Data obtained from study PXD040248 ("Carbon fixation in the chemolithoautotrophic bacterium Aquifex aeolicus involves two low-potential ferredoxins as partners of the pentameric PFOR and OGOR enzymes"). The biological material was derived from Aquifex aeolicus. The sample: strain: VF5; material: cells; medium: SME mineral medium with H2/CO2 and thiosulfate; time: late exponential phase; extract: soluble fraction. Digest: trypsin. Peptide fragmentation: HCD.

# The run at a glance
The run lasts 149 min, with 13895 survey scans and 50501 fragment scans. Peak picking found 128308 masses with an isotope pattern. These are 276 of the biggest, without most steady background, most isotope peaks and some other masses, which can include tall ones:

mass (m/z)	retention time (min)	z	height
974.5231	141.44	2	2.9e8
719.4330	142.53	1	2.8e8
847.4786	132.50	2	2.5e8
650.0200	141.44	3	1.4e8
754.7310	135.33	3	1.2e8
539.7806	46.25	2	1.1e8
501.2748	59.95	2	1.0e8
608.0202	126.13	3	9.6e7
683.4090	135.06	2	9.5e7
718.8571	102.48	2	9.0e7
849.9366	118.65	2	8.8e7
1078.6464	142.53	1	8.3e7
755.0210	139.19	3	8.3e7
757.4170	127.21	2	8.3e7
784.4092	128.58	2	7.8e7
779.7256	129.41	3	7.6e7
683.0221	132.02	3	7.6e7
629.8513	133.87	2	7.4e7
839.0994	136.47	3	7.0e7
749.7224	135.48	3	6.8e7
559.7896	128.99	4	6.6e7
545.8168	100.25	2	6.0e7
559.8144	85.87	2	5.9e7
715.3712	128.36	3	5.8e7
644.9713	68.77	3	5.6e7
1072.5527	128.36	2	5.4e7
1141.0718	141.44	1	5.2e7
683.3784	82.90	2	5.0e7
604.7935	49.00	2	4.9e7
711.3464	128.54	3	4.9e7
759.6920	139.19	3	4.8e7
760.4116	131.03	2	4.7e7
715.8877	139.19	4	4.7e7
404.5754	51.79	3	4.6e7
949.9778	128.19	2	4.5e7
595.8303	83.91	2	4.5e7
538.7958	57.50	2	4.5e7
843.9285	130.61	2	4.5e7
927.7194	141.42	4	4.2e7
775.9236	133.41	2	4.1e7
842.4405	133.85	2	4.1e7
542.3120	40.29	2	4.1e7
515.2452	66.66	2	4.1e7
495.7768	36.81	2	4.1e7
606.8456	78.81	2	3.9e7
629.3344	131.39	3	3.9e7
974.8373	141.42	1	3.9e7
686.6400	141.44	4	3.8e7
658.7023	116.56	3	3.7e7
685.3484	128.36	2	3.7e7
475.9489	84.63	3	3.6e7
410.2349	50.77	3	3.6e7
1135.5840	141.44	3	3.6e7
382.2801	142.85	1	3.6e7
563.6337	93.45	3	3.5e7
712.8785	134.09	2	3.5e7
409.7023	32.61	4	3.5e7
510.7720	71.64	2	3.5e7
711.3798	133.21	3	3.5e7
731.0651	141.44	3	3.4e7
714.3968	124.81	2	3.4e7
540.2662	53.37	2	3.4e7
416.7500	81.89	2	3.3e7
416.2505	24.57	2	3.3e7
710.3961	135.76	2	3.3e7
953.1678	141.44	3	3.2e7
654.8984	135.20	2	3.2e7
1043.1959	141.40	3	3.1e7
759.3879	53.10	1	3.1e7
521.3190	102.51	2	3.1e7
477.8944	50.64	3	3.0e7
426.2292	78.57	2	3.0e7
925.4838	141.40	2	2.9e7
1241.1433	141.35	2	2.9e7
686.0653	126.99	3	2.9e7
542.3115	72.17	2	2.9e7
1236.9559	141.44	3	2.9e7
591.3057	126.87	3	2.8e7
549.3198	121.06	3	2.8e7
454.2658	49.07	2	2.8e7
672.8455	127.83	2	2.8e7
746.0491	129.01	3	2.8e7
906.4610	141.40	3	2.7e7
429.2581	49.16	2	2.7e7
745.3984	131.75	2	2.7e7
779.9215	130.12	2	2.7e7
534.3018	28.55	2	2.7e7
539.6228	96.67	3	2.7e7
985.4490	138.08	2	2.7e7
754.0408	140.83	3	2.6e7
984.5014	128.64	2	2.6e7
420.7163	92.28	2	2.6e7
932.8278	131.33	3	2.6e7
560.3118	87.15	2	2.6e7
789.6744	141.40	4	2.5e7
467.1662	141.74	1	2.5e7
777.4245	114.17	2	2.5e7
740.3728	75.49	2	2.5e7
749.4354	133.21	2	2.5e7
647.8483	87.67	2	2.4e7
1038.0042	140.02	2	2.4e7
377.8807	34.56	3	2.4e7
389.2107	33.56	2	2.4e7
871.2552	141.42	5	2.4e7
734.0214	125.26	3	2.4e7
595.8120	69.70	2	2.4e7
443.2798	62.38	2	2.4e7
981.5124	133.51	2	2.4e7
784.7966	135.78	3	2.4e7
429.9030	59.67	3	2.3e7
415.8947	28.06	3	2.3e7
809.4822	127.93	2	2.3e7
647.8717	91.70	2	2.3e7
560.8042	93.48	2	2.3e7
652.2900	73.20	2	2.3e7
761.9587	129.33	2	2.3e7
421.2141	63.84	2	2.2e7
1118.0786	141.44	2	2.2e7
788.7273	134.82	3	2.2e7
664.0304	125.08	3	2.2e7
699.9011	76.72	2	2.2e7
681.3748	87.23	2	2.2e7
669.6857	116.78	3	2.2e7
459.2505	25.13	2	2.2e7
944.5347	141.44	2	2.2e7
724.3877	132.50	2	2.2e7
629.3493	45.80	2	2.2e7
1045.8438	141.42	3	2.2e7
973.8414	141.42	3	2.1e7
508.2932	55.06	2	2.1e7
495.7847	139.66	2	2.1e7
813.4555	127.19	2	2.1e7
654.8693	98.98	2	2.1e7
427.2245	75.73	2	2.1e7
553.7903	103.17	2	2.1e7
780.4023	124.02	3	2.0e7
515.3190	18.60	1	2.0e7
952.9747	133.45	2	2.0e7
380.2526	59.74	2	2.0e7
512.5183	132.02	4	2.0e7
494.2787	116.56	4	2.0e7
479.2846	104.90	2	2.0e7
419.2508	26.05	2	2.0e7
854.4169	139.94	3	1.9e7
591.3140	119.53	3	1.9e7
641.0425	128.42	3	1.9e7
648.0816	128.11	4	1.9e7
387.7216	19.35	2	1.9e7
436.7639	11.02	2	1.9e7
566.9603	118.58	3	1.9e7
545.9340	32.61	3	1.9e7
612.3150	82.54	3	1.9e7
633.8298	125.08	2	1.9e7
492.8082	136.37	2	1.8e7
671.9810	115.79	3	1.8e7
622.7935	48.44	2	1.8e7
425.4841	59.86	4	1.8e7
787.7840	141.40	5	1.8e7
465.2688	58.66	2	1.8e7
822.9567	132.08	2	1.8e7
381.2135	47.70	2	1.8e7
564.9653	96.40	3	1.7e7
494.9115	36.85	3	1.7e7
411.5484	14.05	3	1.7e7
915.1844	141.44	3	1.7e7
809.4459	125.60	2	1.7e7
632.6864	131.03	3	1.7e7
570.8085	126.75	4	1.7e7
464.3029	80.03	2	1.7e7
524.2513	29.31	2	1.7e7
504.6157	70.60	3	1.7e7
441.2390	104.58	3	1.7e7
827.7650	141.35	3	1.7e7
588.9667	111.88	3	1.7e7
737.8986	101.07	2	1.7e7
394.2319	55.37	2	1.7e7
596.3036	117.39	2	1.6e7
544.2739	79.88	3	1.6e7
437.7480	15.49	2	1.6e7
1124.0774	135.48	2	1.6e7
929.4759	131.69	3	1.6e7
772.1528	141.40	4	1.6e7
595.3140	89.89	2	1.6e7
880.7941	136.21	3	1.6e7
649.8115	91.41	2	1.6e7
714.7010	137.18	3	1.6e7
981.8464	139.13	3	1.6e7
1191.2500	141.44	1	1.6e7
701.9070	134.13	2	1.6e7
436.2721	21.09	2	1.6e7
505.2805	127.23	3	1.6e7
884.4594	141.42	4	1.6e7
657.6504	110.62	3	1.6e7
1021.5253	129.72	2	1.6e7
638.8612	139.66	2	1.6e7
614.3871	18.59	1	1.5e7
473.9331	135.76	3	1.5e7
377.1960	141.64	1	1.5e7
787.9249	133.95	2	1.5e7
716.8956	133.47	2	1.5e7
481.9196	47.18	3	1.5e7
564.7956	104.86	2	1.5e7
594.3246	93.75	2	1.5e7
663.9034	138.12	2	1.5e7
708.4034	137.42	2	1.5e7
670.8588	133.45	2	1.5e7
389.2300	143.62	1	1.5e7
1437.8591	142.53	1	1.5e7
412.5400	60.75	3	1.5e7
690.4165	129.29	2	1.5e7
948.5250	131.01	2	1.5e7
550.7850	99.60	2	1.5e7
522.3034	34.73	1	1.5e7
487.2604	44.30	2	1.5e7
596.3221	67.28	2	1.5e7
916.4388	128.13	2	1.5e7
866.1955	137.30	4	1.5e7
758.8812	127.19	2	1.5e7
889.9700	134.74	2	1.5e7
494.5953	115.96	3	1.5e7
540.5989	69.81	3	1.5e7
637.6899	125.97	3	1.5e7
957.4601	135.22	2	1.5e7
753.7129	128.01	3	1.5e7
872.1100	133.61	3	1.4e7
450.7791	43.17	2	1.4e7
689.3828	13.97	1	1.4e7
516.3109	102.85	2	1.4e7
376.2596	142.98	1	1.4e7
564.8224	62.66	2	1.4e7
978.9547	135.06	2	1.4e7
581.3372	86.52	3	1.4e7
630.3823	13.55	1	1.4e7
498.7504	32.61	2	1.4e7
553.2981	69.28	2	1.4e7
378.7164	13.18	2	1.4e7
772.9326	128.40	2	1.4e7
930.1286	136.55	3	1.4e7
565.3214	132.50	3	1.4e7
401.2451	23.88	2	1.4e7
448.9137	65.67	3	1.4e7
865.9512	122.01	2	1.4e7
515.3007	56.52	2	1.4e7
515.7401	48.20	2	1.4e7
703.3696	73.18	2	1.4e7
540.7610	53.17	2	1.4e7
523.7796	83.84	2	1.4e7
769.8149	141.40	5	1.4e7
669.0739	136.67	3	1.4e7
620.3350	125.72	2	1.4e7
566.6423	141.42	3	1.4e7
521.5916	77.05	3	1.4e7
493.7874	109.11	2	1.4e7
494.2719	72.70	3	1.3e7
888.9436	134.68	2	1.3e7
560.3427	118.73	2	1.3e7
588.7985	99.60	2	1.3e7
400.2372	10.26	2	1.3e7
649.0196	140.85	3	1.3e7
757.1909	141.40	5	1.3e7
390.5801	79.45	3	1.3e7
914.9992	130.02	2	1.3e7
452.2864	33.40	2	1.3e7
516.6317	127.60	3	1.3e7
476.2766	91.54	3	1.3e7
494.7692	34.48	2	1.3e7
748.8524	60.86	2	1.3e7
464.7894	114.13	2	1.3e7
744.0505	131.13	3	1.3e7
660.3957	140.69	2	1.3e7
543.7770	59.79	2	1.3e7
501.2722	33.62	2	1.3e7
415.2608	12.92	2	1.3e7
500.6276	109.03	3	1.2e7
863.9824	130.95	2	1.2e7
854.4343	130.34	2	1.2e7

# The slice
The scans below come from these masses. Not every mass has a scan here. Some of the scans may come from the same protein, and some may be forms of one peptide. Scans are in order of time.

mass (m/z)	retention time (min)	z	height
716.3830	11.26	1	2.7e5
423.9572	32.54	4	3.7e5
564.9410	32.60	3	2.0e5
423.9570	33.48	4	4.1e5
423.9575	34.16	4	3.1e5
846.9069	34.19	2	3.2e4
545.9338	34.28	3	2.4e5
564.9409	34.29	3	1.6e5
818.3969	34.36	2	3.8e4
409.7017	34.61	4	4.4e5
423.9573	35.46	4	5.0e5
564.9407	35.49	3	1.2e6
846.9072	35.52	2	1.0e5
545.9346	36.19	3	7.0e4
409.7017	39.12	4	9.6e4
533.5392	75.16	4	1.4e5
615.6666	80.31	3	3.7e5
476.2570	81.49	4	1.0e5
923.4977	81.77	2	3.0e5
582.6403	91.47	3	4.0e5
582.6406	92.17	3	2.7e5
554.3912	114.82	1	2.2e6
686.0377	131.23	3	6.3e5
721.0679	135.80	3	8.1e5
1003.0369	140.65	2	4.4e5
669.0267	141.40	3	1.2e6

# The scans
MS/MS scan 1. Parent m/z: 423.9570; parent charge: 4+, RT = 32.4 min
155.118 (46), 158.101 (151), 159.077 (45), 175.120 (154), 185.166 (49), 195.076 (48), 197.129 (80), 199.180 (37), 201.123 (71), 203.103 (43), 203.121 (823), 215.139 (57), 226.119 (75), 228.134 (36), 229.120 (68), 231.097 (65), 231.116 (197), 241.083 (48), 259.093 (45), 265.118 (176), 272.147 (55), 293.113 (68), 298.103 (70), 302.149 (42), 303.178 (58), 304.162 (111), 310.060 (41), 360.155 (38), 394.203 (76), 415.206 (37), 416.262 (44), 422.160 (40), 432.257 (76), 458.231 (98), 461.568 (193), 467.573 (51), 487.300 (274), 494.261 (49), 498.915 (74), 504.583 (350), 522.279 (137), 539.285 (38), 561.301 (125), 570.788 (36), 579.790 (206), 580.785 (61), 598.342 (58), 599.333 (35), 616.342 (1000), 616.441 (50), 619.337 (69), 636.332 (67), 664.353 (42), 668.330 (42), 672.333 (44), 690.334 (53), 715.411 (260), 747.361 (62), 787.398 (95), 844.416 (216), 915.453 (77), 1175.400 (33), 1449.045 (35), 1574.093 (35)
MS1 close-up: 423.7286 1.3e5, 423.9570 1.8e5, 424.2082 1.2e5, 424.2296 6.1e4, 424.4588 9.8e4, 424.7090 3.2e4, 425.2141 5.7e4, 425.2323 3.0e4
Ion assignments:
y(1) 175.120
a(2) 265.118
y(4)-18(2+) 272.147
b(2) 293.113
y(2) 304.162
b(3) 422.160
y(3) 432.257
y(7)(2+) 458.231
y(11)(3+) 467.573
y(8)(2+) 522.279
y(4) 561.301
y(9)-18(2+) 570.788
y(9)(2+) 579.790
y(10)(2+) 636.332
y(5) 747.361
y(6) 844.416
y(7) 915.453
Ranking: {"YEEIDKAPE[Carbamidomethyl]EKER": "55%"}
Protein: Elongation factor Tu (tufA, O66429), if the peptide is right

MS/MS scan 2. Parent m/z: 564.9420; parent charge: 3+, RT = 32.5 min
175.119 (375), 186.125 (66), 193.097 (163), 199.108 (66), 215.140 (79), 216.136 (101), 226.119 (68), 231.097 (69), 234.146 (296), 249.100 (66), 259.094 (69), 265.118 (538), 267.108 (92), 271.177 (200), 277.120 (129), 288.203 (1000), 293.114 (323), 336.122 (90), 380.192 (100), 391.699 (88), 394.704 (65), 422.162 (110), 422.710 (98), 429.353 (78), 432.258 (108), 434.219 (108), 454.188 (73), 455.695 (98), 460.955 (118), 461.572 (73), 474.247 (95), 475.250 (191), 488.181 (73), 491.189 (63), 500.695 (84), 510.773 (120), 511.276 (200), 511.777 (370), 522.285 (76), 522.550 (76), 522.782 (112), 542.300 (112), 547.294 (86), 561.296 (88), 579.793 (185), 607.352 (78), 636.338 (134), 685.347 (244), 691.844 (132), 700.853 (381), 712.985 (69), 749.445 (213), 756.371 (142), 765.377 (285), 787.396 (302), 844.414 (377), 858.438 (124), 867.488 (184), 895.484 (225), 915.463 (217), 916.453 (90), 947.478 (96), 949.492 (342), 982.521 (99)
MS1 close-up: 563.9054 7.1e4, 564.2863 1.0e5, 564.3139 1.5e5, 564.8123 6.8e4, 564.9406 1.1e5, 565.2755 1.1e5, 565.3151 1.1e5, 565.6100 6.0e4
Ion assignments:
y(1) 175.119
a(2) 265.118
b(2) 293.114
b(3) 422.162
y(6)(2+) 422.710
y(3) 432.258
y(8)(2+) 522.285
y(4) 561.296
y(9)(2+) 579.793
y(10)(2+) 636.338
y(11)-18(2+) 691.844
y(11)(2+) 700.853
y(12)-18(2+) 756.371
y(12)(2+) 765.377
y(6) 844.414
y(7) 915.463
Ranking: {"YEEIDKAPE[Carbamidomethyl]EKER": "60%", "YEEIDKAPEE[Carbamidomethyl]KER": "5%"}
Same sequence; the site is what is uncertain.
Protein: Elongation factor Tu (tufA, O66429), if the peptide is right

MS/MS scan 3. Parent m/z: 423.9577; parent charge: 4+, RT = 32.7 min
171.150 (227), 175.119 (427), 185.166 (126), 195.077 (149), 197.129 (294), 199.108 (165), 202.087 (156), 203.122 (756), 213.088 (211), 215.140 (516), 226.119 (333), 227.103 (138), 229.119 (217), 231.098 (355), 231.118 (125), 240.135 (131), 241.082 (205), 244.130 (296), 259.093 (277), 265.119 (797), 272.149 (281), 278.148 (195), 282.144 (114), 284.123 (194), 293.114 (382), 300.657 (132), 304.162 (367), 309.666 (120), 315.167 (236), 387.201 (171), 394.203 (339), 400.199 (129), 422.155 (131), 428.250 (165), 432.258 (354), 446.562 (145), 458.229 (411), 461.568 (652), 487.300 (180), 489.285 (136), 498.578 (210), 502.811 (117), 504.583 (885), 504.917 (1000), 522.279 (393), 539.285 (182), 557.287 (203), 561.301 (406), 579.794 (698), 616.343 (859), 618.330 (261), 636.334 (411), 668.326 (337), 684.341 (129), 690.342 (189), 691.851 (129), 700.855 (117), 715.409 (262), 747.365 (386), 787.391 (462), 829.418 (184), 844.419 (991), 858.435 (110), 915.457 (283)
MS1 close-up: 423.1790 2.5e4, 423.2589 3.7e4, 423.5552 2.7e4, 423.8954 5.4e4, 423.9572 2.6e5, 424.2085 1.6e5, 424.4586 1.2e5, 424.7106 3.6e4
Ion assignments:
y(1) 175.119
a(2) 265.119
y(4)-18(2+) 272.149
y(6)(3+) 282.144
b(2) 293.114
y(2) 304.162
DKA internal 315.167
b(3) 422.155
IDKA internal 428.250
y(3) 432.258
y(7)(2+) 458.229
y(8)(2+) 522.279
y(4) 561.301
y(9)(2+) 579.794
y(10)(2+) 636.334
y(11)-18(2+) 691.851
y(11)(2+) 700.855
y(5) 747.365
y(6) 844.419
y(7) 915.457
Ranking: {"YEEIDKAPE[Carbamidomethyl]EKER": "30%", "YEEIDKAPEE[Carbamidomethyl]KER": "20%", "YEEIDK[Carbamidomethyl]APEEKER": "10%"}
Same sequence; the site is what is uncertain.
Protein: Elongation factor Tu (tufA, O66429), if the peptide is right

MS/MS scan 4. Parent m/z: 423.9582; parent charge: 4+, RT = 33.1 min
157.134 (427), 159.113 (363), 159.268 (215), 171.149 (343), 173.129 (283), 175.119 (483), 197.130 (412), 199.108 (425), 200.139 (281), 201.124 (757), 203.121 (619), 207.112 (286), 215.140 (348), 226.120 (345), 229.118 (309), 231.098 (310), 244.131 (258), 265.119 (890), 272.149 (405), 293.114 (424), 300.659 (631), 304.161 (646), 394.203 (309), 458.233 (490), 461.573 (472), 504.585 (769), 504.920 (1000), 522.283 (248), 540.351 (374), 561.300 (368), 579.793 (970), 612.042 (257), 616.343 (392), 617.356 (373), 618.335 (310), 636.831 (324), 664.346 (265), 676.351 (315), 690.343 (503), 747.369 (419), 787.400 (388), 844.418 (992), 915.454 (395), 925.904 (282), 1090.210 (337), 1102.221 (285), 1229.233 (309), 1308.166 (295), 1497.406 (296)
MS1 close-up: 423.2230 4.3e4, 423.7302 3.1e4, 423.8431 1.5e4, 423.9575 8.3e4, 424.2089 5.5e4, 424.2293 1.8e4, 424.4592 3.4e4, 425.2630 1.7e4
Ion assignments:
y(1) 175.119
a(2) 265.119
y(4)-18(2+) 272.149
b(2) 293.114
y(2) 304.161
y(7)(2+) 458.233
y(8)(2+) 522.283
y(4) 561.300
y(9)(2+) 579.793
y(5) 747.369
y(6) 844.418
y(7) 915.454
Ranking: {"YEEIDKAPE[Carbamidomethyl]EKER": "40%"}
Protein: Elongation factor Tu (tufA, O66429), if the peptide is right

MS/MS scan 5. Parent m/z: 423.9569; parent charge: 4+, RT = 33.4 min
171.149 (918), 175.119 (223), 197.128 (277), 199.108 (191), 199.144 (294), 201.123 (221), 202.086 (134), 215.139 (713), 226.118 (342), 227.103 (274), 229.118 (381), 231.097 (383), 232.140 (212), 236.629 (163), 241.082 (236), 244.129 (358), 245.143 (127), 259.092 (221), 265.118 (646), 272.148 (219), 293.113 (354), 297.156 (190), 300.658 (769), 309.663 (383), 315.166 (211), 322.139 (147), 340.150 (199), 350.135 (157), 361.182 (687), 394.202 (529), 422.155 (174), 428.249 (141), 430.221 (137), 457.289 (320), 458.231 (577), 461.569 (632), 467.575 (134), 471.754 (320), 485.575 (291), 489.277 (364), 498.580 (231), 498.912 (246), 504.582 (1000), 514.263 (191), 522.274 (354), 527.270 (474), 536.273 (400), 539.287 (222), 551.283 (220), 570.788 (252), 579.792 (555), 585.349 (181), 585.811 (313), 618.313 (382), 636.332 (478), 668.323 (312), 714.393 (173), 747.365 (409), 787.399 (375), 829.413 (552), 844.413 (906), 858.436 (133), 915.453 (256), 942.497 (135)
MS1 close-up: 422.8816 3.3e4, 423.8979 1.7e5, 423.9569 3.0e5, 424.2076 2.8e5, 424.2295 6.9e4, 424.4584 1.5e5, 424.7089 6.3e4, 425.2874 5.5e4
Ion assignments:
y(1) 175.119
y(3)-17(2+) 236.629
y(3)(2+) 245.143
a(2) 265.118
b(2) 293.113
y(4)-18(2+) 300.658
y(4)(2+) 309.663
DKA internal 315.166
y(2) 361.182
b(3) 422.155
IDKA internal 428.249
y(7)(2+) 458.231
y(11)(3+) 467.575
y(3) 489.277
y(8)(2+) 522.274
y(9)-18(2+) 570.788
y(9)(2+) 579.792
y(4) 618.313
y(10)(2+) 636.332
y(5) 747.365
y(6) 844.413
y(7) 915.453
Ranking: {"YEEIDKAPEEKE[Carbamidomethyl]R": "70%"}
Protein: Elongation factor Tu (tufA, O66429), if the peptide is right

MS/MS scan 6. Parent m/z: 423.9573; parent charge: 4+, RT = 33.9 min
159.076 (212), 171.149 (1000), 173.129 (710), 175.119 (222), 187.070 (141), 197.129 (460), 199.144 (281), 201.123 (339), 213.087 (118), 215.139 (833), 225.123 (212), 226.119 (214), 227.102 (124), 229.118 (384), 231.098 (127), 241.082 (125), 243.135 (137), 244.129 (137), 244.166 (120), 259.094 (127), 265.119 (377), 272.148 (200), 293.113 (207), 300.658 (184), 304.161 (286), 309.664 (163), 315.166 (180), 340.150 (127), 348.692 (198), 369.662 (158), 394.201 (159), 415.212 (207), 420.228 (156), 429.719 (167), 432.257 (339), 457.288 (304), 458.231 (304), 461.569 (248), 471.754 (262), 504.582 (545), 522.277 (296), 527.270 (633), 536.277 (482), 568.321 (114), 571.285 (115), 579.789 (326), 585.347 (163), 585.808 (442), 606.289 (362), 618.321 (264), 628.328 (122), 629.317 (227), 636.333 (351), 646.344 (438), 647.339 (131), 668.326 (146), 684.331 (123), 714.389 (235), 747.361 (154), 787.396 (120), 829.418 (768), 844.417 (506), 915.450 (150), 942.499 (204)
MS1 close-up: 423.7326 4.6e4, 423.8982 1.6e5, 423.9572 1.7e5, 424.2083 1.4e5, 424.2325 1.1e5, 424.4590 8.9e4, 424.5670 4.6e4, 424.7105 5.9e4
Ion assignments:
y(1) 175.119
a(2) 265.119
b(2) 293.113
y(4)-18(2+) 300.658
y(2) 304.161
y(4)(2+) 309.664
DKA internal 315.166
y(3) 432.257
y(7)(2+) 458.231
y(8)(2+) 522.277
y(9)(2+) 579.789
y(4) 618.321
y(10)(2+) 636.333
y(5) 747.361
y(6) 844.417
y(7) 915.450
Ranking: {"YEEIDKAPEE[Carbamidomethyl]KER": "85%"}
Protein: Elongation factor Tu (tufA, O66429)

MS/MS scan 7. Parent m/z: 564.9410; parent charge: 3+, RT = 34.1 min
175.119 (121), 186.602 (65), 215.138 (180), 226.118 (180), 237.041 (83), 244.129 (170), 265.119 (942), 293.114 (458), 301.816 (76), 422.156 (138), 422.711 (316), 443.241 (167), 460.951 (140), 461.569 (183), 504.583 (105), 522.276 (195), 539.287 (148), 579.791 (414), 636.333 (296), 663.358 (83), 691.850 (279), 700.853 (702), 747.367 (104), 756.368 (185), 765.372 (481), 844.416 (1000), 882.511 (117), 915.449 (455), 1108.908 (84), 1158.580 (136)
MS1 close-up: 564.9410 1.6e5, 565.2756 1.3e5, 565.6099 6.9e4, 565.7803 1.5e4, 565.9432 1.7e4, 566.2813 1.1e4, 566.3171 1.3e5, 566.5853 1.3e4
Ion assignments:
y(1) 175.119
DK internal 244.129
a(2) 265.119
b(2) 293.114
b(3) 422.156
y(6)(2+) 422.711
y(8)(2+) 522.276
y(9)(2+) 579.791
y(10)(2+) 636.333
y(11)-18(2+) 691.850
y(11)(2+) 700.853
y(5) 747.367
y(12)-18(2+) 756.368
y(12)(2+) 765.372
y(6) 844.416
y(7) 915.449
y(9) 1158.580
Ranking: {"YEEIDKAPE[Carbamidomethyl]EKER": "25%", "YEEIDKAPEE[Carbamidomethyl]KER": "25%", "YEEIDKAPEEKE[Carbamidomethyl]R": "20%", "YEEIDKAPEEK[Carbamidomethyl]ER": "5%"}
Same sequence; the site is what is uncertain.
Protein: Elongation factor Tu (tufA, O66429), if the peptide is right

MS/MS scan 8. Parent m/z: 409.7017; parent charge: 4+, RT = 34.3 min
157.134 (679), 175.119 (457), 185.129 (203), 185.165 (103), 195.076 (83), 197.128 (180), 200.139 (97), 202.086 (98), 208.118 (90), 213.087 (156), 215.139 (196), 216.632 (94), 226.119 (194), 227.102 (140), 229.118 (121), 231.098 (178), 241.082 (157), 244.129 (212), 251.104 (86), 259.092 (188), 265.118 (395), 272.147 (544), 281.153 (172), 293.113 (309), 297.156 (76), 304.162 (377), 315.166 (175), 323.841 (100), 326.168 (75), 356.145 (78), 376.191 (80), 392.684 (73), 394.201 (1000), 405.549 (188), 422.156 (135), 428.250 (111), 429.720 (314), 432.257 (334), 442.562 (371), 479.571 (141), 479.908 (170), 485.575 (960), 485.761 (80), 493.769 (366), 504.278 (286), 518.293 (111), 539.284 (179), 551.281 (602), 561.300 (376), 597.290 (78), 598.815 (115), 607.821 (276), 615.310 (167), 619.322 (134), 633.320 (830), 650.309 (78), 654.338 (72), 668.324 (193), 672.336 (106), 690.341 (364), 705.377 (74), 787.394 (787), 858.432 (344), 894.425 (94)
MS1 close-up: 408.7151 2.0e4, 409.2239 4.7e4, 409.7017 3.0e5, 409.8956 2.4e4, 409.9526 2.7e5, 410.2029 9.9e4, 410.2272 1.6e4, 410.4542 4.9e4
Against scan 6, the neutral mass is about 57.02 Da lighter. Shared peaks include that scan's b(2), y(1), y(2) and y(3). Moved by the same mass, divided by the ion's charge: scan 6's y(4) to 561.300, y(4)(2+) to 281.153, y(5) to 690.341, y(6) to 787.394, y(7) to 858.432.
Ion assignments:
y(1) 175.119
KA internal 200.139
y(3)-17(2+) 208.118
y(3)(2+) 216.632
PE internal 227.102
ID internal 229.118
EE-28 internal 231.098
EE-18 internal 241.082
DK internal 244.129
EE internal 259.092
a(2) 265.118
y(4)-18(2+) 272.147
y(4)(2+) 281.153
b(2) 293.113
y(2) 304.162
DKA internal 315.166
PEE internal 356.145
y(6)(2+) 394.201
y(10)(3+) 405.549
b(3) 422.156
IDKA internal 428.250
y(7)(2+) 429.720
y(3) 432.257
y(8)(2+) 493.769
y(9)(2+) 551.281
y(4) 561.300
y(10)-18(2+) 598.815
y(10)(2+) 607.821
y(5) 690.341
y(6) 787.394
y(7) 858.432
Ranking: {"YEEIDKAPEEKER": "99%"}
Protein: Elongation factor Tu (tufA, O66429)

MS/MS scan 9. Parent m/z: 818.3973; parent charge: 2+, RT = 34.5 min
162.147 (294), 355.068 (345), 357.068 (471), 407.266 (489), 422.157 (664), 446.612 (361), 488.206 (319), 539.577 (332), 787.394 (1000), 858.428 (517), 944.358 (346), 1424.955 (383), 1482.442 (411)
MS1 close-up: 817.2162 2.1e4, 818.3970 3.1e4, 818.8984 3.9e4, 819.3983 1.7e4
The same neutral mass as scan 8, at another charge and at about the same time. Recurring here: scan 8's b(3), y(6) and y(7).
Ion assignments:
b(3) 422.157
y(6) 787.394
y(7) 858.428
Ranking: {"YEEIDKAPEEKER": "90%"}
Protein: Elongation factor Tu (tufA, O66429)

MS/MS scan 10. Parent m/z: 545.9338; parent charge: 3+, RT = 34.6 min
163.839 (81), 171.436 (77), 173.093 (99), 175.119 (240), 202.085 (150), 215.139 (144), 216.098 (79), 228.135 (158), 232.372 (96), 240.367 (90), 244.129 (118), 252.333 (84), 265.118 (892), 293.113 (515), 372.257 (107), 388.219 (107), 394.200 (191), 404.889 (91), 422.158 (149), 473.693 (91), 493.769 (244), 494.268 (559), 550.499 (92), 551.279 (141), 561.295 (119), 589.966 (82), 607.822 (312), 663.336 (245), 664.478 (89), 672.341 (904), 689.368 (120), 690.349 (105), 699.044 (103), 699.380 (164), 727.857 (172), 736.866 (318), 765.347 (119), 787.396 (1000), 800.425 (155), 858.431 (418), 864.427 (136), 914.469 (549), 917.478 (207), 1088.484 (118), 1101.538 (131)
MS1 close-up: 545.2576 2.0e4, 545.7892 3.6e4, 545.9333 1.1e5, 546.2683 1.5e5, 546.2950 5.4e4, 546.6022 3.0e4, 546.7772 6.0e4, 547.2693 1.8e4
The same neutral mass as scan 9, at another charge and at about the same time. Shared peaks include that scan's b(3), y(6) and y(7).
Ion assignments:
y(1) 175.119
DK internal 244.129
a(2) 265.118
b(2) 293.113
y(6)(2+) 394.200
b(3) 422.158
y(8)(2+) 493.769
y(9)(2+) 551.279
y(4) 561.295
y(10)(2+) 607.822
y(11)-18(2+) 663.336
y(11)(2+) 672.341
y(5) 690.349
y(12)-18(2+) 727.857
y(12)(2+) 736.866
y(6) 787.396
y(7) 858.431
y(9) 1101.538
Ranking: {"YEEIDKAPEEKER": "99%"}
Protein: Elongation factor Tu (tufA, O66429)

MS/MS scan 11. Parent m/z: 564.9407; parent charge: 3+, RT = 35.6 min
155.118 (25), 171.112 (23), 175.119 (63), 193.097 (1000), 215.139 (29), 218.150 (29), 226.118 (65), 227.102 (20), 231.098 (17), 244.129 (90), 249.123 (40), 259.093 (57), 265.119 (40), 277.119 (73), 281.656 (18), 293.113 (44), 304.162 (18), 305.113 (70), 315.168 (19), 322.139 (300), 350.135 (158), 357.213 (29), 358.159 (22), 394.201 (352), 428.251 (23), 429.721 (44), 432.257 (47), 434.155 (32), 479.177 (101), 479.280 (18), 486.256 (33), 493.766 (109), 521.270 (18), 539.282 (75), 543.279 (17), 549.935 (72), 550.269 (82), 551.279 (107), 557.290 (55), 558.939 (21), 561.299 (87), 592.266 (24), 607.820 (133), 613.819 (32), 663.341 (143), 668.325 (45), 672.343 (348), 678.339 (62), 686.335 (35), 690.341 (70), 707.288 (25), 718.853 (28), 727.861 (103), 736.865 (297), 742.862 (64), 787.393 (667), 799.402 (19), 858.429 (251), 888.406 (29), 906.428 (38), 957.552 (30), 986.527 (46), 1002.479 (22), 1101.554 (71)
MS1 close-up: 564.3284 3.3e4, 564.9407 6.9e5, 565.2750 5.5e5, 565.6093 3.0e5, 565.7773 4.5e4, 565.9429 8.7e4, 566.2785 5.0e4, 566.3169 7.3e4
The same neutral mass as scan 6, at another charge, but 2 min later. A modification may sit on another residue here, which would move the fragments between the two sites. Shared peaks include that scan's y(1), y(2) and y(3).
Ion assignments:
y(1) 175.119
a(1) 193.097
PE internal 227.102
EE-28 internal 231.098
DK internal 244.129
EE internal 259.093
y(2) 304.162
DKA internal 315.168
a(2) 322.139
b(2) 350.135
IDK internal 357.213
EID internal 358.159
y(6)(2+) 394.201
IDKA internal 428.251
y(7)(2+) 429.721
y(3) 432.257
b(3) 479.177
EIDK internal 486.256
y(8)(2+) 493.766
y(9)(2+) 551.279
precursor-18(3+) 558.939
y(4) 561.299
b(4) 592.266
y(10)(2+) 607.820
y(11)-18(2+) 663.341
y(11)(2+) 672.343
y(5) 690.341
b(5) 707.288
y(12)-18(2+) 727.861
y(12)(2+) 736.865
y(6) 787.393
y(7) 858.429
b(7)-18 888.406
b(7) 906.428
y(8) 986.527
y(9) 1101.554
Ranking: {"[Carbamidomethyl]-YEEIDKAPEEKER": "85%"}
Protein: Elongation factor Tu (tufA, O66429)

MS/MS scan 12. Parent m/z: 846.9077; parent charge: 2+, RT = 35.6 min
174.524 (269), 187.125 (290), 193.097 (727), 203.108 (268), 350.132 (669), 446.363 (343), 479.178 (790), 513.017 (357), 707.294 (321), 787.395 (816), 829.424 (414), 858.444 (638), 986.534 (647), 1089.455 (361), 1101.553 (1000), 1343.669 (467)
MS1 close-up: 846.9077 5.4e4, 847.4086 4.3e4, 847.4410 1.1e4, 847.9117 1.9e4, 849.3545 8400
Ion assignments:
b(2) 350.132
b(3) 479.178
b(5) 707.294
y(6) 787.395
y(7) 858.444
y(8) 986.534
y(9) 1101.553
y(11) 1343.669
Ranking: {"YE[Carbamidomethyl]EIDKAPEEKER": "35%", "[Carbamidomethyl]-YEEIDKAPEEKER": "35%"}
Same sequence; the site is what is uncertain.
Protein: Elongation factor Tu (tufA, O66429), if the peptide is right

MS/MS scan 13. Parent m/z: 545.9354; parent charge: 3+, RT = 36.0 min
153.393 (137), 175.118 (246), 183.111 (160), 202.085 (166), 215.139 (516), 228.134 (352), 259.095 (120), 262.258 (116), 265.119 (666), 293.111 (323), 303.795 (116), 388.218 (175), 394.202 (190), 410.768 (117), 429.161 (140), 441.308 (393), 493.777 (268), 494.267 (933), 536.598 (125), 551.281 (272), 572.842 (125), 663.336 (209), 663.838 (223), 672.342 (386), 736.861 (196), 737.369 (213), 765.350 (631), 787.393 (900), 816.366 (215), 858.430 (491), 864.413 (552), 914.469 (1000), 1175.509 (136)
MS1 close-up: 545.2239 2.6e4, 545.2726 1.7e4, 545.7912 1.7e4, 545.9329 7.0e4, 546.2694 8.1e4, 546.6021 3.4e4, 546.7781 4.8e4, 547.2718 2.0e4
The same precursor as scan 10. Recurring here: scan 10's b(2), y(1), y(6), y(6)(2+), y(7), y(9)(2+), y(11)(2+) and y(12)(2+).
Ion assignments:
y(1) 175.118
a(2) 265.119
b(2) 293.111
y(6)(2+) 394.202
y(9)(2+) 551.281
y(11)-18(2+) 663.336
y(11)-17(2+) 663.838
y(11)(2+) 672.342
y(12)(2+) 736.861
y(12)(2+)+i 737.369
y(6) 787.393
y(7) 858.430
Ranking: {"YEEIDKAPEEKER": "99%"}
Protein: Elongation factor Tu (tufA, O66429)

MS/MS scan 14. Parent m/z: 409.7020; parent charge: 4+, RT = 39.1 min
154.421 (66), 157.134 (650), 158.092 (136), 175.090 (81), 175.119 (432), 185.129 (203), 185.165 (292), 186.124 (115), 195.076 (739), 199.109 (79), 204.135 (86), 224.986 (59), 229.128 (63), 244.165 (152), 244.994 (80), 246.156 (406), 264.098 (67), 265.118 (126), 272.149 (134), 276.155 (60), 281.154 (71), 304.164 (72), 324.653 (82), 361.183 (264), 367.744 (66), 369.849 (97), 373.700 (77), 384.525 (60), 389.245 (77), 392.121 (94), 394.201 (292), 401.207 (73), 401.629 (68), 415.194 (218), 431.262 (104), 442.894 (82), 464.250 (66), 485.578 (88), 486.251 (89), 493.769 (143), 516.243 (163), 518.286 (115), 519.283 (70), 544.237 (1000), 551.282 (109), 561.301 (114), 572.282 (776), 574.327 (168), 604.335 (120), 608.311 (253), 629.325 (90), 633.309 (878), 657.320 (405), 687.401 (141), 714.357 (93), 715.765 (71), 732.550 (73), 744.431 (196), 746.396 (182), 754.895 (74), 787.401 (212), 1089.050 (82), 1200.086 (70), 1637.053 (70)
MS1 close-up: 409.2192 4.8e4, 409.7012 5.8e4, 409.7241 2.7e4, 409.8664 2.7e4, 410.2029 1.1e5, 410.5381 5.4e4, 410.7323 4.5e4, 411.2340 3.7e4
The same neutral mass as scan 10, at another charge, but 4 min later. Recurring here: that scan's y(1), y(4), y(6), y(6)(2+), y(8)(2+) and y(9)(2+).
Ion assignments:
y(1)-17 158.092
y(1) 175.119
a(2) 265.118
y(4)-18(2+) 272.149
y(4)(2+) 281.154
y(2) 304.164
y(6)(2+) 394.201
y(8)(2+) 493.769
y(9)(2+) 551.282
y(4) 561.301
y(6) 787.401
Ranking: {"YEEIDKAPEEKER": "98%"}
Protein: Elongation factor Tu (tufA, O66429)
Further peaks fit a co-eluting peptide: REEEIYYAR, charge 3, m/z 410.20; its peaks: y(2) 246.156, b(3) 415.194, b(4) 544.237, y(4) 572.282, b(5) 657.320

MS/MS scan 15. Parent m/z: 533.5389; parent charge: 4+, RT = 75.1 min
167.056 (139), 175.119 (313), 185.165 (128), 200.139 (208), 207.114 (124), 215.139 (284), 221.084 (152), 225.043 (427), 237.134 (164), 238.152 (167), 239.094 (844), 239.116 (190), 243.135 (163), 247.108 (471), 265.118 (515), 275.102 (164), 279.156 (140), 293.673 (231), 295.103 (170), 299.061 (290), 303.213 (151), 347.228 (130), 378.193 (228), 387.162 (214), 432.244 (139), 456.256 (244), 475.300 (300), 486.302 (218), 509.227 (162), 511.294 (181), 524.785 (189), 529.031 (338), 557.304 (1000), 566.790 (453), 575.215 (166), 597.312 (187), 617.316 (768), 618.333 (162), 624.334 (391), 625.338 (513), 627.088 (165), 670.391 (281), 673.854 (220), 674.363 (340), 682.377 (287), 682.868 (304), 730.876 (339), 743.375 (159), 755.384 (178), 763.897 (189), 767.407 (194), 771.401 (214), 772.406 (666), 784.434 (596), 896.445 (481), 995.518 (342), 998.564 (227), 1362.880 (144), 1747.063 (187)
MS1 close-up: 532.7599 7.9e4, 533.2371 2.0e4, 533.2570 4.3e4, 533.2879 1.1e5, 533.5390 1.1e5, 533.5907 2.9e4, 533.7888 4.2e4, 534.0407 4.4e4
Ion assignments:
y(1) 175.119
AK internal 200.139
IT internal 215.139
HV internal 237.134
y(4)(2+) 238.152
TH internal 239.116
b(5)(2+) 279.156
y(5)-18(2+) 293.673
y(2) 303.213
y(9)(3+) 378.193
b(4) 456.256
y(4) 475.300
precursor-17(4+) 529.031
b(5) 557.304
y(9)(2+) 566.790
y(10)(2+) 617.316
b(6) 670.391
y(11)(2+) 673.854
b(12)(2+) 682.377
y(12)(2+) 730.876
b(13)-17(2+) 755.384
b(13)(2+) 763.897
y(6) 767.407
b(7) 784.434
y(7) 896.445
y(8) 995.518
b(9) 998.564
Ranking: {"ERGITINITHVEYETAKR at M+1": "99%"}
Protein: Elongation factor Tu (tufA, O66429)

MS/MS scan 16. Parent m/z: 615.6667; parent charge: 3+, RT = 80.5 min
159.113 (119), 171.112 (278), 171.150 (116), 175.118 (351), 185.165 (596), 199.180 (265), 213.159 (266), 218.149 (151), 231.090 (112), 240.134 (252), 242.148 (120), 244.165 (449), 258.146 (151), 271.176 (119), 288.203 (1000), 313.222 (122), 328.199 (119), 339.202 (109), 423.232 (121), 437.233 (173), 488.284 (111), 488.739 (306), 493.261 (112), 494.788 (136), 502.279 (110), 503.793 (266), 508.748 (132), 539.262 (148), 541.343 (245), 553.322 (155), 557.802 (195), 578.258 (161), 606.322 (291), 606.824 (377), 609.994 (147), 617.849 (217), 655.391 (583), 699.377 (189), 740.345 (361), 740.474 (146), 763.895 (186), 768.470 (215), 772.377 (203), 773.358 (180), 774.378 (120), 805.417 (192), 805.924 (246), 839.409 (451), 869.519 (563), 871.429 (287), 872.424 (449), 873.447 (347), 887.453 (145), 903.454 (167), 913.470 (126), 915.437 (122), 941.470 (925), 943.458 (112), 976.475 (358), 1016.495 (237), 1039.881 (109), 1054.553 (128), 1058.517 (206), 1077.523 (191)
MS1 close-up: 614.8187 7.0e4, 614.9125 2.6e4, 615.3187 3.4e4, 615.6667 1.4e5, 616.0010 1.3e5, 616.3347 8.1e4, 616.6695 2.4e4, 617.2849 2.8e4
Ion assignments:
y(2) 218.149
b(5)(2+) 271.176
b(6)(2+) 328.199
y(8)(2+) 488.739
b(9)-18(2+) 494.788
b(9)(2+) 503.793
y(9)(2+) 539.262
b(5) 541.343
b(10)(2+) 553.322
precursor-17(3+) 609.994
b(11)(2+) 617.849
b(6) 655.391
b(12)(2+) 699.377
y(6) 740.345
a(7) 740.474
b(13)(2+) 763.895
b(7) 768.470
b(14)-18(2+) 805.417
b(14)-17(2+) 805.924
y(7) 839.409
b(8) 869.519
y(8) 976.475
y(9) 1077.523
Ranking: {"RGITINITHVEYETAK": "99%"}
Protein: Elongation factor Tu (tufA, O66429)

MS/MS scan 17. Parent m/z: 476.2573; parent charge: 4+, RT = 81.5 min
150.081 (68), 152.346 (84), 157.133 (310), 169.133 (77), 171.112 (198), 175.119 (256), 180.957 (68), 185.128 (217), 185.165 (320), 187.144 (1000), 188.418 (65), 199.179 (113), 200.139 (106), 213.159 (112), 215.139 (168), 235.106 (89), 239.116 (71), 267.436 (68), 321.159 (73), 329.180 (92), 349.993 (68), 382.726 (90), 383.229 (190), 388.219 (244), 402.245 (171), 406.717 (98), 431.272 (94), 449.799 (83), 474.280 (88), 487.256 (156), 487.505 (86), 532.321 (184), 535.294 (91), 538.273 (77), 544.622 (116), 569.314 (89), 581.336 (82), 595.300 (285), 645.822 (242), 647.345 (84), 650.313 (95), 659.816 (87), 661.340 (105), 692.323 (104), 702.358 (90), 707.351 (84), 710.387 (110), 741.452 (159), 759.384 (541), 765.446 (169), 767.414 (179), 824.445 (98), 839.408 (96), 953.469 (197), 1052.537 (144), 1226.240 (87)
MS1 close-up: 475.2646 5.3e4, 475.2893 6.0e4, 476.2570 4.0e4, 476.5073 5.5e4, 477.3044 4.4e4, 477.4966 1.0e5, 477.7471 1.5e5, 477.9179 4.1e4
Ion assignments:
b(2) 171.112
y(1) 175.119
TIN internal 329.180
y(3) 431.272
y(4) 532.321
y(9)(2+) 595.300
y(10)(2+) 645.822
y(11)(2+) 702.358
y(12)(2+) 759.384
y(7) 953.469
y(8) 1052.537
Ranking: {"GITINITHVEYETAK[Carbamidomethyl]R": "70%"}
Protein: Elongation factor Tu (tufA, O66429), if the peptide is right

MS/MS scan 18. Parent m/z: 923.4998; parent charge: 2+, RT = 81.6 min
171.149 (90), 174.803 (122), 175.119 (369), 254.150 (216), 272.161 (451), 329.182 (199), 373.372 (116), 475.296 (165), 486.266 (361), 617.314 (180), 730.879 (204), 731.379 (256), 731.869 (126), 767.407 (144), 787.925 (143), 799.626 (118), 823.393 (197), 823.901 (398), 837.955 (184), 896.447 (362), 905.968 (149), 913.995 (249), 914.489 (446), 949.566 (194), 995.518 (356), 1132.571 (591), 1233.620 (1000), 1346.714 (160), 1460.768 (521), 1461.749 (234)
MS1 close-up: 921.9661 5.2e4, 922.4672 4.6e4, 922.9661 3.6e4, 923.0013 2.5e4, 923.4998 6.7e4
Ion assignments:
y(1) 175.119
b(3)-18 254.150
b(3) 272.161
TIN internal 329.182
y(4) 475.296
y(10)(2+) 617.314
y(12)(2+) 730.879
y(12)(2+)+i 731.379
y(6) 767.407
y(14)(2+) 837.955
y(7) 896.447
precursor-18(2+) 913.995
precursor-17(2+) 914.489
y(8) 995.518
y(9) 1132.571
y(10) 1233.620
y(11) 1346.714
y(12) 1460.768
Ranking: {"GITINITHVEYETAKR at M+1": "99%"}
Protein: Elongation factor Tu (tufA, O66429)

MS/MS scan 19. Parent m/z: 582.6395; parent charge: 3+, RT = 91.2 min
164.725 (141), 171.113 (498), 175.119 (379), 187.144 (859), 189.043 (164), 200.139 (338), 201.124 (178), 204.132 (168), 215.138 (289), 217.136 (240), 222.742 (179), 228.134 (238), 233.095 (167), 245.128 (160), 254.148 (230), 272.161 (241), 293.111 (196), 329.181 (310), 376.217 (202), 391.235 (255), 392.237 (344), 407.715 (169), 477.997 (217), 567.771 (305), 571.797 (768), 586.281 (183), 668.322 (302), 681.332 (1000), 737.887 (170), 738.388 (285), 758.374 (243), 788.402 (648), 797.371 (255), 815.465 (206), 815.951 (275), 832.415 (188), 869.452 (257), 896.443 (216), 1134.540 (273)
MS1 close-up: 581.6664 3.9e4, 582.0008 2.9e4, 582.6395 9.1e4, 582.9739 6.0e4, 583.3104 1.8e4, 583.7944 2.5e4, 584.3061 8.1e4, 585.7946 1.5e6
Ion assignments: nothing assigned
Ranking: unknown

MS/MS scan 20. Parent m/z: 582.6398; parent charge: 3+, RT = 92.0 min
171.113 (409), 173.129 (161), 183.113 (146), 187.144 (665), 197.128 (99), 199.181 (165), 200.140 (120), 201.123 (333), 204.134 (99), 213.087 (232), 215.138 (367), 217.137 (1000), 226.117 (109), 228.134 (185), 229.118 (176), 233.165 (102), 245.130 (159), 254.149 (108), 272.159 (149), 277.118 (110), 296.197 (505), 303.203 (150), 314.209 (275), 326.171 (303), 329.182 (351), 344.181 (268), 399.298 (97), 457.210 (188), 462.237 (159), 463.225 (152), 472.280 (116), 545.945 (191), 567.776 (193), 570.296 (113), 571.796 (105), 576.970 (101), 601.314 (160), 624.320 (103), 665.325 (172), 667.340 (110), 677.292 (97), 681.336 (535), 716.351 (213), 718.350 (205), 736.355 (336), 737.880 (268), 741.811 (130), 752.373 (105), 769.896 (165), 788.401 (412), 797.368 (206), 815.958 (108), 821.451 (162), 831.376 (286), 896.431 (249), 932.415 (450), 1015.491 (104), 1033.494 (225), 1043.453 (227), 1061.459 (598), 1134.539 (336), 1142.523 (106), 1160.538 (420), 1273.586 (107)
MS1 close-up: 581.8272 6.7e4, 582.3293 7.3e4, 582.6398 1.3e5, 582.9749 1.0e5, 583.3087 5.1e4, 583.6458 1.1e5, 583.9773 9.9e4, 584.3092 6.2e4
Ion assignments:
b(2) 171.113
y(2)-18 200.140
y(2)-17 201.123
b(3)-18 254.149
b(3) 272.159
TIN internal 329.182
y(9)(2+) 567.776
precursor-17(3+) 576.970
y(10)(2+) 624.320
y(11)(2+) 681.336
y(12)(2+) 737.880
y(13)(2+) 788.401
y(6) 797.368
y(7) 896.431
y(8)-18 1015.491
y(8) 1033.494
y(9) 1134.539
Ranking: {"GITINITHVE[Carbamidomethyl]YETAK": "40%", "GITINITHVEYE[Carbamidomethyl]TAK": "30%"}
Same sequence; the site is what is uncertain.
Protein: Elongation factor Tu (tufA, O66429), if the peptide is right

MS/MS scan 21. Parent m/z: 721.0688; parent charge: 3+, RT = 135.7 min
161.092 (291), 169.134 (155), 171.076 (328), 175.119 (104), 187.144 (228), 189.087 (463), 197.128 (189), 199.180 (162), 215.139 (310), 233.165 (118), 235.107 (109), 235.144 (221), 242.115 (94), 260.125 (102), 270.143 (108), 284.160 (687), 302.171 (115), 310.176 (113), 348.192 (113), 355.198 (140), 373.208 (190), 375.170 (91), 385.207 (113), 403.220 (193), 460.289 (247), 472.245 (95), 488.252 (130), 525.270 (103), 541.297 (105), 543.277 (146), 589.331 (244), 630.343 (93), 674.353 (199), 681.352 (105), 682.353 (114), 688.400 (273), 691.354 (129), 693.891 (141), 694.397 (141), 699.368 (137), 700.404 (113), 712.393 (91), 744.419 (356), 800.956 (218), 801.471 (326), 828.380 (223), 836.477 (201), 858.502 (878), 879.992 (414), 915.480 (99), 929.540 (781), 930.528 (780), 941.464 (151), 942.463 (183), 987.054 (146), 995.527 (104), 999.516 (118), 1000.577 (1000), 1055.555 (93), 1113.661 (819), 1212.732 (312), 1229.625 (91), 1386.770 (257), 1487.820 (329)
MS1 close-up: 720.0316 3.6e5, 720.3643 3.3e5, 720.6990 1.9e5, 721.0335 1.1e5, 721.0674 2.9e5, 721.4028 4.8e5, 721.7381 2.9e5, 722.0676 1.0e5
Ion assignments:
a(2) 161.092
b(2)-18 171.076
TL-28 internal 187.144
b(2) 189.087
TL-18 internal 197.128
TL internal 215.139
TSA-18 internal 242.115
TSA internal 260.125
b(3)-18 284.160
b(3) 302.171
LTSA internal 373.208
TC[Propionamide]V internal 375.170
b(4)-18 385.207
b(4) 403.220
y(5) 460.289
b(5)-18 472.245
ITC[Propionamide]V internal 488.252
b(6)-18 543.277
y(6) 589.331
y(7) 688.400
y(14)(2+) 693.891
y(14)(2+)+i 694.397
y(15)(2+) 744.419
y(16)(2+) 800.956
y(8) 801.471
y(17)(2+) 836.477
y(9) 858.502
y(18)(2+) 879.992
y(10) 929.540
y(19)(2+) 930.528
y(20)(2+) 987.054
y(11) 1000.577
y(12) 1113.661
y(13) 1212.732
y(14) 1386.770
y(15) 1487.820
Ranking: {"STLTSAITC[Propionamide]VLAAGLVEGGKAK": "90%"}
Protein: Elongation factor Tu (tufA, O66429)

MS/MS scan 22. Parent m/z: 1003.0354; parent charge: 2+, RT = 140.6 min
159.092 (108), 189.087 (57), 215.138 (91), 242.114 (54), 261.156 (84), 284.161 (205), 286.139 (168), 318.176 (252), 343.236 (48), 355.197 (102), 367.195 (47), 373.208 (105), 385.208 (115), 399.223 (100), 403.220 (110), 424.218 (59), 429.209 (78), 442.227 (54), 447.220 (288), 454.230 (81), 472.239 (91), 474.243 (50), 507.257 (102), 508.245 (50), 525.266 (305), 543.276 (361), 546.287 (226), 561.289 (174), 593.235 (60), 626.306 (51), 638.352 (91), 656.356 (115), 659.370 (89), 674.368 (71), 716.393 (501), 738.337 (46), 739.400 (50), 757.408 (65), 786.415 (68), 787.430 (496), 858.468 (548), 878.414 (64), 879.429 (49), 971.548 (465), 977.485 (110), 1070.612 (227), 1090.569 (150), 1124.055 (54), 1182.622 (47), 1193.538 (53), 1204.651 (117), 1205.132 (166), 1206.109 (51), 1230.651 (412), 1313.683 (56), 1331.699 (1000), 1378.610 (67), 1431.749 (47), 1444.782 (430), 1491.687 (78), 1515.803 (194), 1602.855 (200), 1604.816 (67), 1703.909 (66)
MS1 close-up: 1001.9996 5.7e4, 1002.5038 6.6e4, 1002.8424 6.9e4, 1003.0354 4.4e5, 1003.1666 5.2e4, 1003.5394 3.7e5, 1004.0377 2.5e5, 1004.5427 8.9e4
Ion assignments:
b(2) 189.087
TL internal 215.138
y(3) 261.156
b(3)-18 284.161
VE[Carbamidomethyl] internal 286.139
LTSA internal 373.208
b(4)-18 385.208
LVE[Carbamidomethyl] internal 399.223
b(4) 403.220
y(4)-18 429.209
y(4) 447.220
b(5)-18 472.239
b(6)-18 543.276
y(5) 546.287
b(6) 561.289
b(7)-18 656.356
y(6) 659.370
b(7) 674.368
y(7) 716.393
b(8)-18 757.408
y(8) 787.430
y(9) 858.468
y(10) 971.548
y(11) 1070.612
y(12) 1230.651
y(13)-18 1313.683
y(13) 1331.699
y(14) 1444.782
y(15) 1515.803
y(16) 1602.855
y(17) 1703.909
Ranking: {"STLTSAITC[Carbamidomethyl]VLAAGLVE[Carbamidomethyl]GGK": "25%", "STLTSAITC[Carbamidomethyl]VLAAGLVEGGK[Carbamidomethyl]": "20%"}
Same sequence; the site is what is uncertain.
Protein: Elongation factor Tu (tufA, O66429), if the peptide is right

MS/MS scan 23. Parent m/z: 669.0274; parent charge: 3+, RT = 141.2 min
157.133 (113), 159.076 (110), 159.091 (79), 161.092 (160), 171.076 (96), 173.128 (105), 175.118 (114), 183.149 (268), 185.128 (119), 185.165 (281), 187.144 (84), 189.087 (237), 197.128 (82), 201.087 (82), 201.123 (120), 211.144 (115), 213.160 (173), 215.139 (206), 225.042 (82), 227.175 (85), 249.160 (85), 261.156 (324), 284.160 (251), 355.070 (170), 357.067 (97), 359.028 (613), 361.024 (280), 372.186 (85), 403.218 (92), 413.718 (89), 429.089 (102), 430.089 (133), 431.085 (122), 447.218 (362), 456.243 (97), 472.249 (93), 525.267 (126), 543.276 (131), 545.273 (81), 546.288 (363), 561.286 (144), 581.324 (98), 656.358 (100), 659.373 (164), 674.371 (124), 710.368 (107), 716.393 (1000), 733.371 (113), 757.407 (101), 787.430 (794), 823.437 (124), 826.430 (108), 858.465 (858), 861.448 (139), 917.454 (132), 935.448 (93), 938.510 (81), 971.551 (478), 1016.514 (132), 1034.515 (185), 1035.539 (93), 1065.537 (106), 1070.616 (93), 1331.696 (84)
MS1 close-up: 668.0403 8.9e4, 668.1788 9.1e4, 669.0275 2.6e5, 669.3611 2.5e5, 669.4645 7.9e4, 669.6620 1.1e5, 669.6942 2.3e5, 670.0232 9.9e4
Relative to scan 21, this peptide measures about 156.12 Da lighter. Shared peaks include scan 21's b(2) and b(4). Moved by the same mass: scan 21's y(15) to 1331.696 (y(13) here).
Ion assignments:
AI-28 internal 157.133
SA internal 159.076
a(2) 161.092
b(2)-18 171.076
AI internal 185.128
VL-28 internal 185.165
TL-28 internal 187.144
b(2) 189.087
TL-18 internal 197.128
VL internal 213.160
TL internal 215.139
y(3) 261.156
b(3)-18 284.160
b(4) 403.218
y(4) 447.218
GLVE[Carbamidomethyl] internal 456.243
b(6)-18 543.276
y(5) 546.288
b(6) 561.286
b(7)-18 656.358
y(6) 659.373
b(7) 674.371
y(7) 716.393
b(8)-18 757.407
y(8) 787.430
y(9) 858.465
b(9) 935.448
y(10) 971.551
b(10)-18 1016.514
b(10) 1034.515
y(11) 1070.616
y(13) 1331.696
Ranking: {"STLTSAITC[Carbamidomethyl]VLAAGLVE[Carbamidomethyl]GGK": "75%"}
Protein: Elongation factor Tu (tufA, O66429), if the peptide is right

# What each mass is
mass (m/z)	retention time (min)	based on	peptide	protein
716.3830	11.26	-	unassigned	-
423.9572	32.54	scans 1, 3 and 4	YEEIDKAPE[Carbamidomethyl]EKER (uncertain)	tufA, if the peptide is right
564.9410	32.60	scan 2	YEEIDKAPE[Carbamidomethyl]EKER (uncertain)	tufA, if the peptide is right
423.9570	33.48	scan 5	YEEIDKAPEEKE[Carbamidomethyl]R (uncertain)	tufA, if the peptide is right
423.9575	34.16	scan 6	YEEIDKAPEE[Carbamidomethyl]KER	tufA
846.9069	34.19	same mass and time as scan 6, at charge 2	YEEIDKAPEE[Carbamidomethyl]KER	tufA
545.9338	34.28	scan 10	YEEIDKAPEEKER	tufA
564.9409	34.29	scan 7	YEEIDKAPE[Carbamidomethyl]EKER (only a guess)	tufA, if the peptide is right
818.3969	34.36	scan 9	YEEIDKAPEEKER	tufA
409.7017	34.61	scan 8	YEEIDKAPEEKER	tufA
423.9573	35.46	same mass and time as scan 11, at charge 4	[Carbamidomethyl]-YEEIDKAPEEKER	tufA
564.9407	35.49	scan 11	[Carbamidomethyl]-YEEIDKAPEEKER	tufA
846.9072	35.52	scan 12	YE[Carbamidomethyl]EIDKAPEEKER (only a guess)	tufA, if the peptide is right
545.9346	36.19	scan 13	YEEIDKAPEEKER	tufA
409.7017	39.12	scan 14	YEEIDKAPEEKER	tufA
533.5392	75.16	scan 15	ERGITINITHVEYETAKR at M+1	tufA
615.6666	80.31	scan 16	RGITINITHVEYETAK	tufA
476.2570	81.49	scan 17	GITINITHVEYETAK[Carbamidomethyl]R (uncertain)	tufA, if the peptide is right
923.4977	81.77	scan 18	GITINITHVEYETAKR at M+1	tufA
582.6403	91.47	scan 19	unassigned	-
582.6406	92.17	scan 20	GITINITHVE[Carbamidomethyl]YETAK (only a guess)	tufA, if the peptide is right
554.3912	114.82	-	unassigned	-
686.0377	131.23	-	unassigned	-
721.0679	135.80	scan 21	STLTSAITC[Propionamide]VLAAGLVEGGKAK	tufA
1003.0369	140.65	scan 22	STLTSAITC[Carbamidomethyl]VLAAGLVE[Carbamidomethyl]GGK (only a guess)	tufA, if the peptide is right
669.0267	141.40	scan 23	STLTSAITC[Carbamidomethyl]VLAAGLVE[Carbamidomethyl]GGK (uncertain)	tufA, if the peptide is right

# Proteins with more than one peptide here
- Scans 6, 8, 9, 10, 11, 13, 14, 15, 16, 18 and 21: 5 peptides of Elongation factor Tu (tufA, O66429). These scans cover residues 26-47 and 51-79 of its 405 residues. Scans 1, 2, 3, 4, 5, 7, 12, 17, 20, 22 and 23 may belong here too.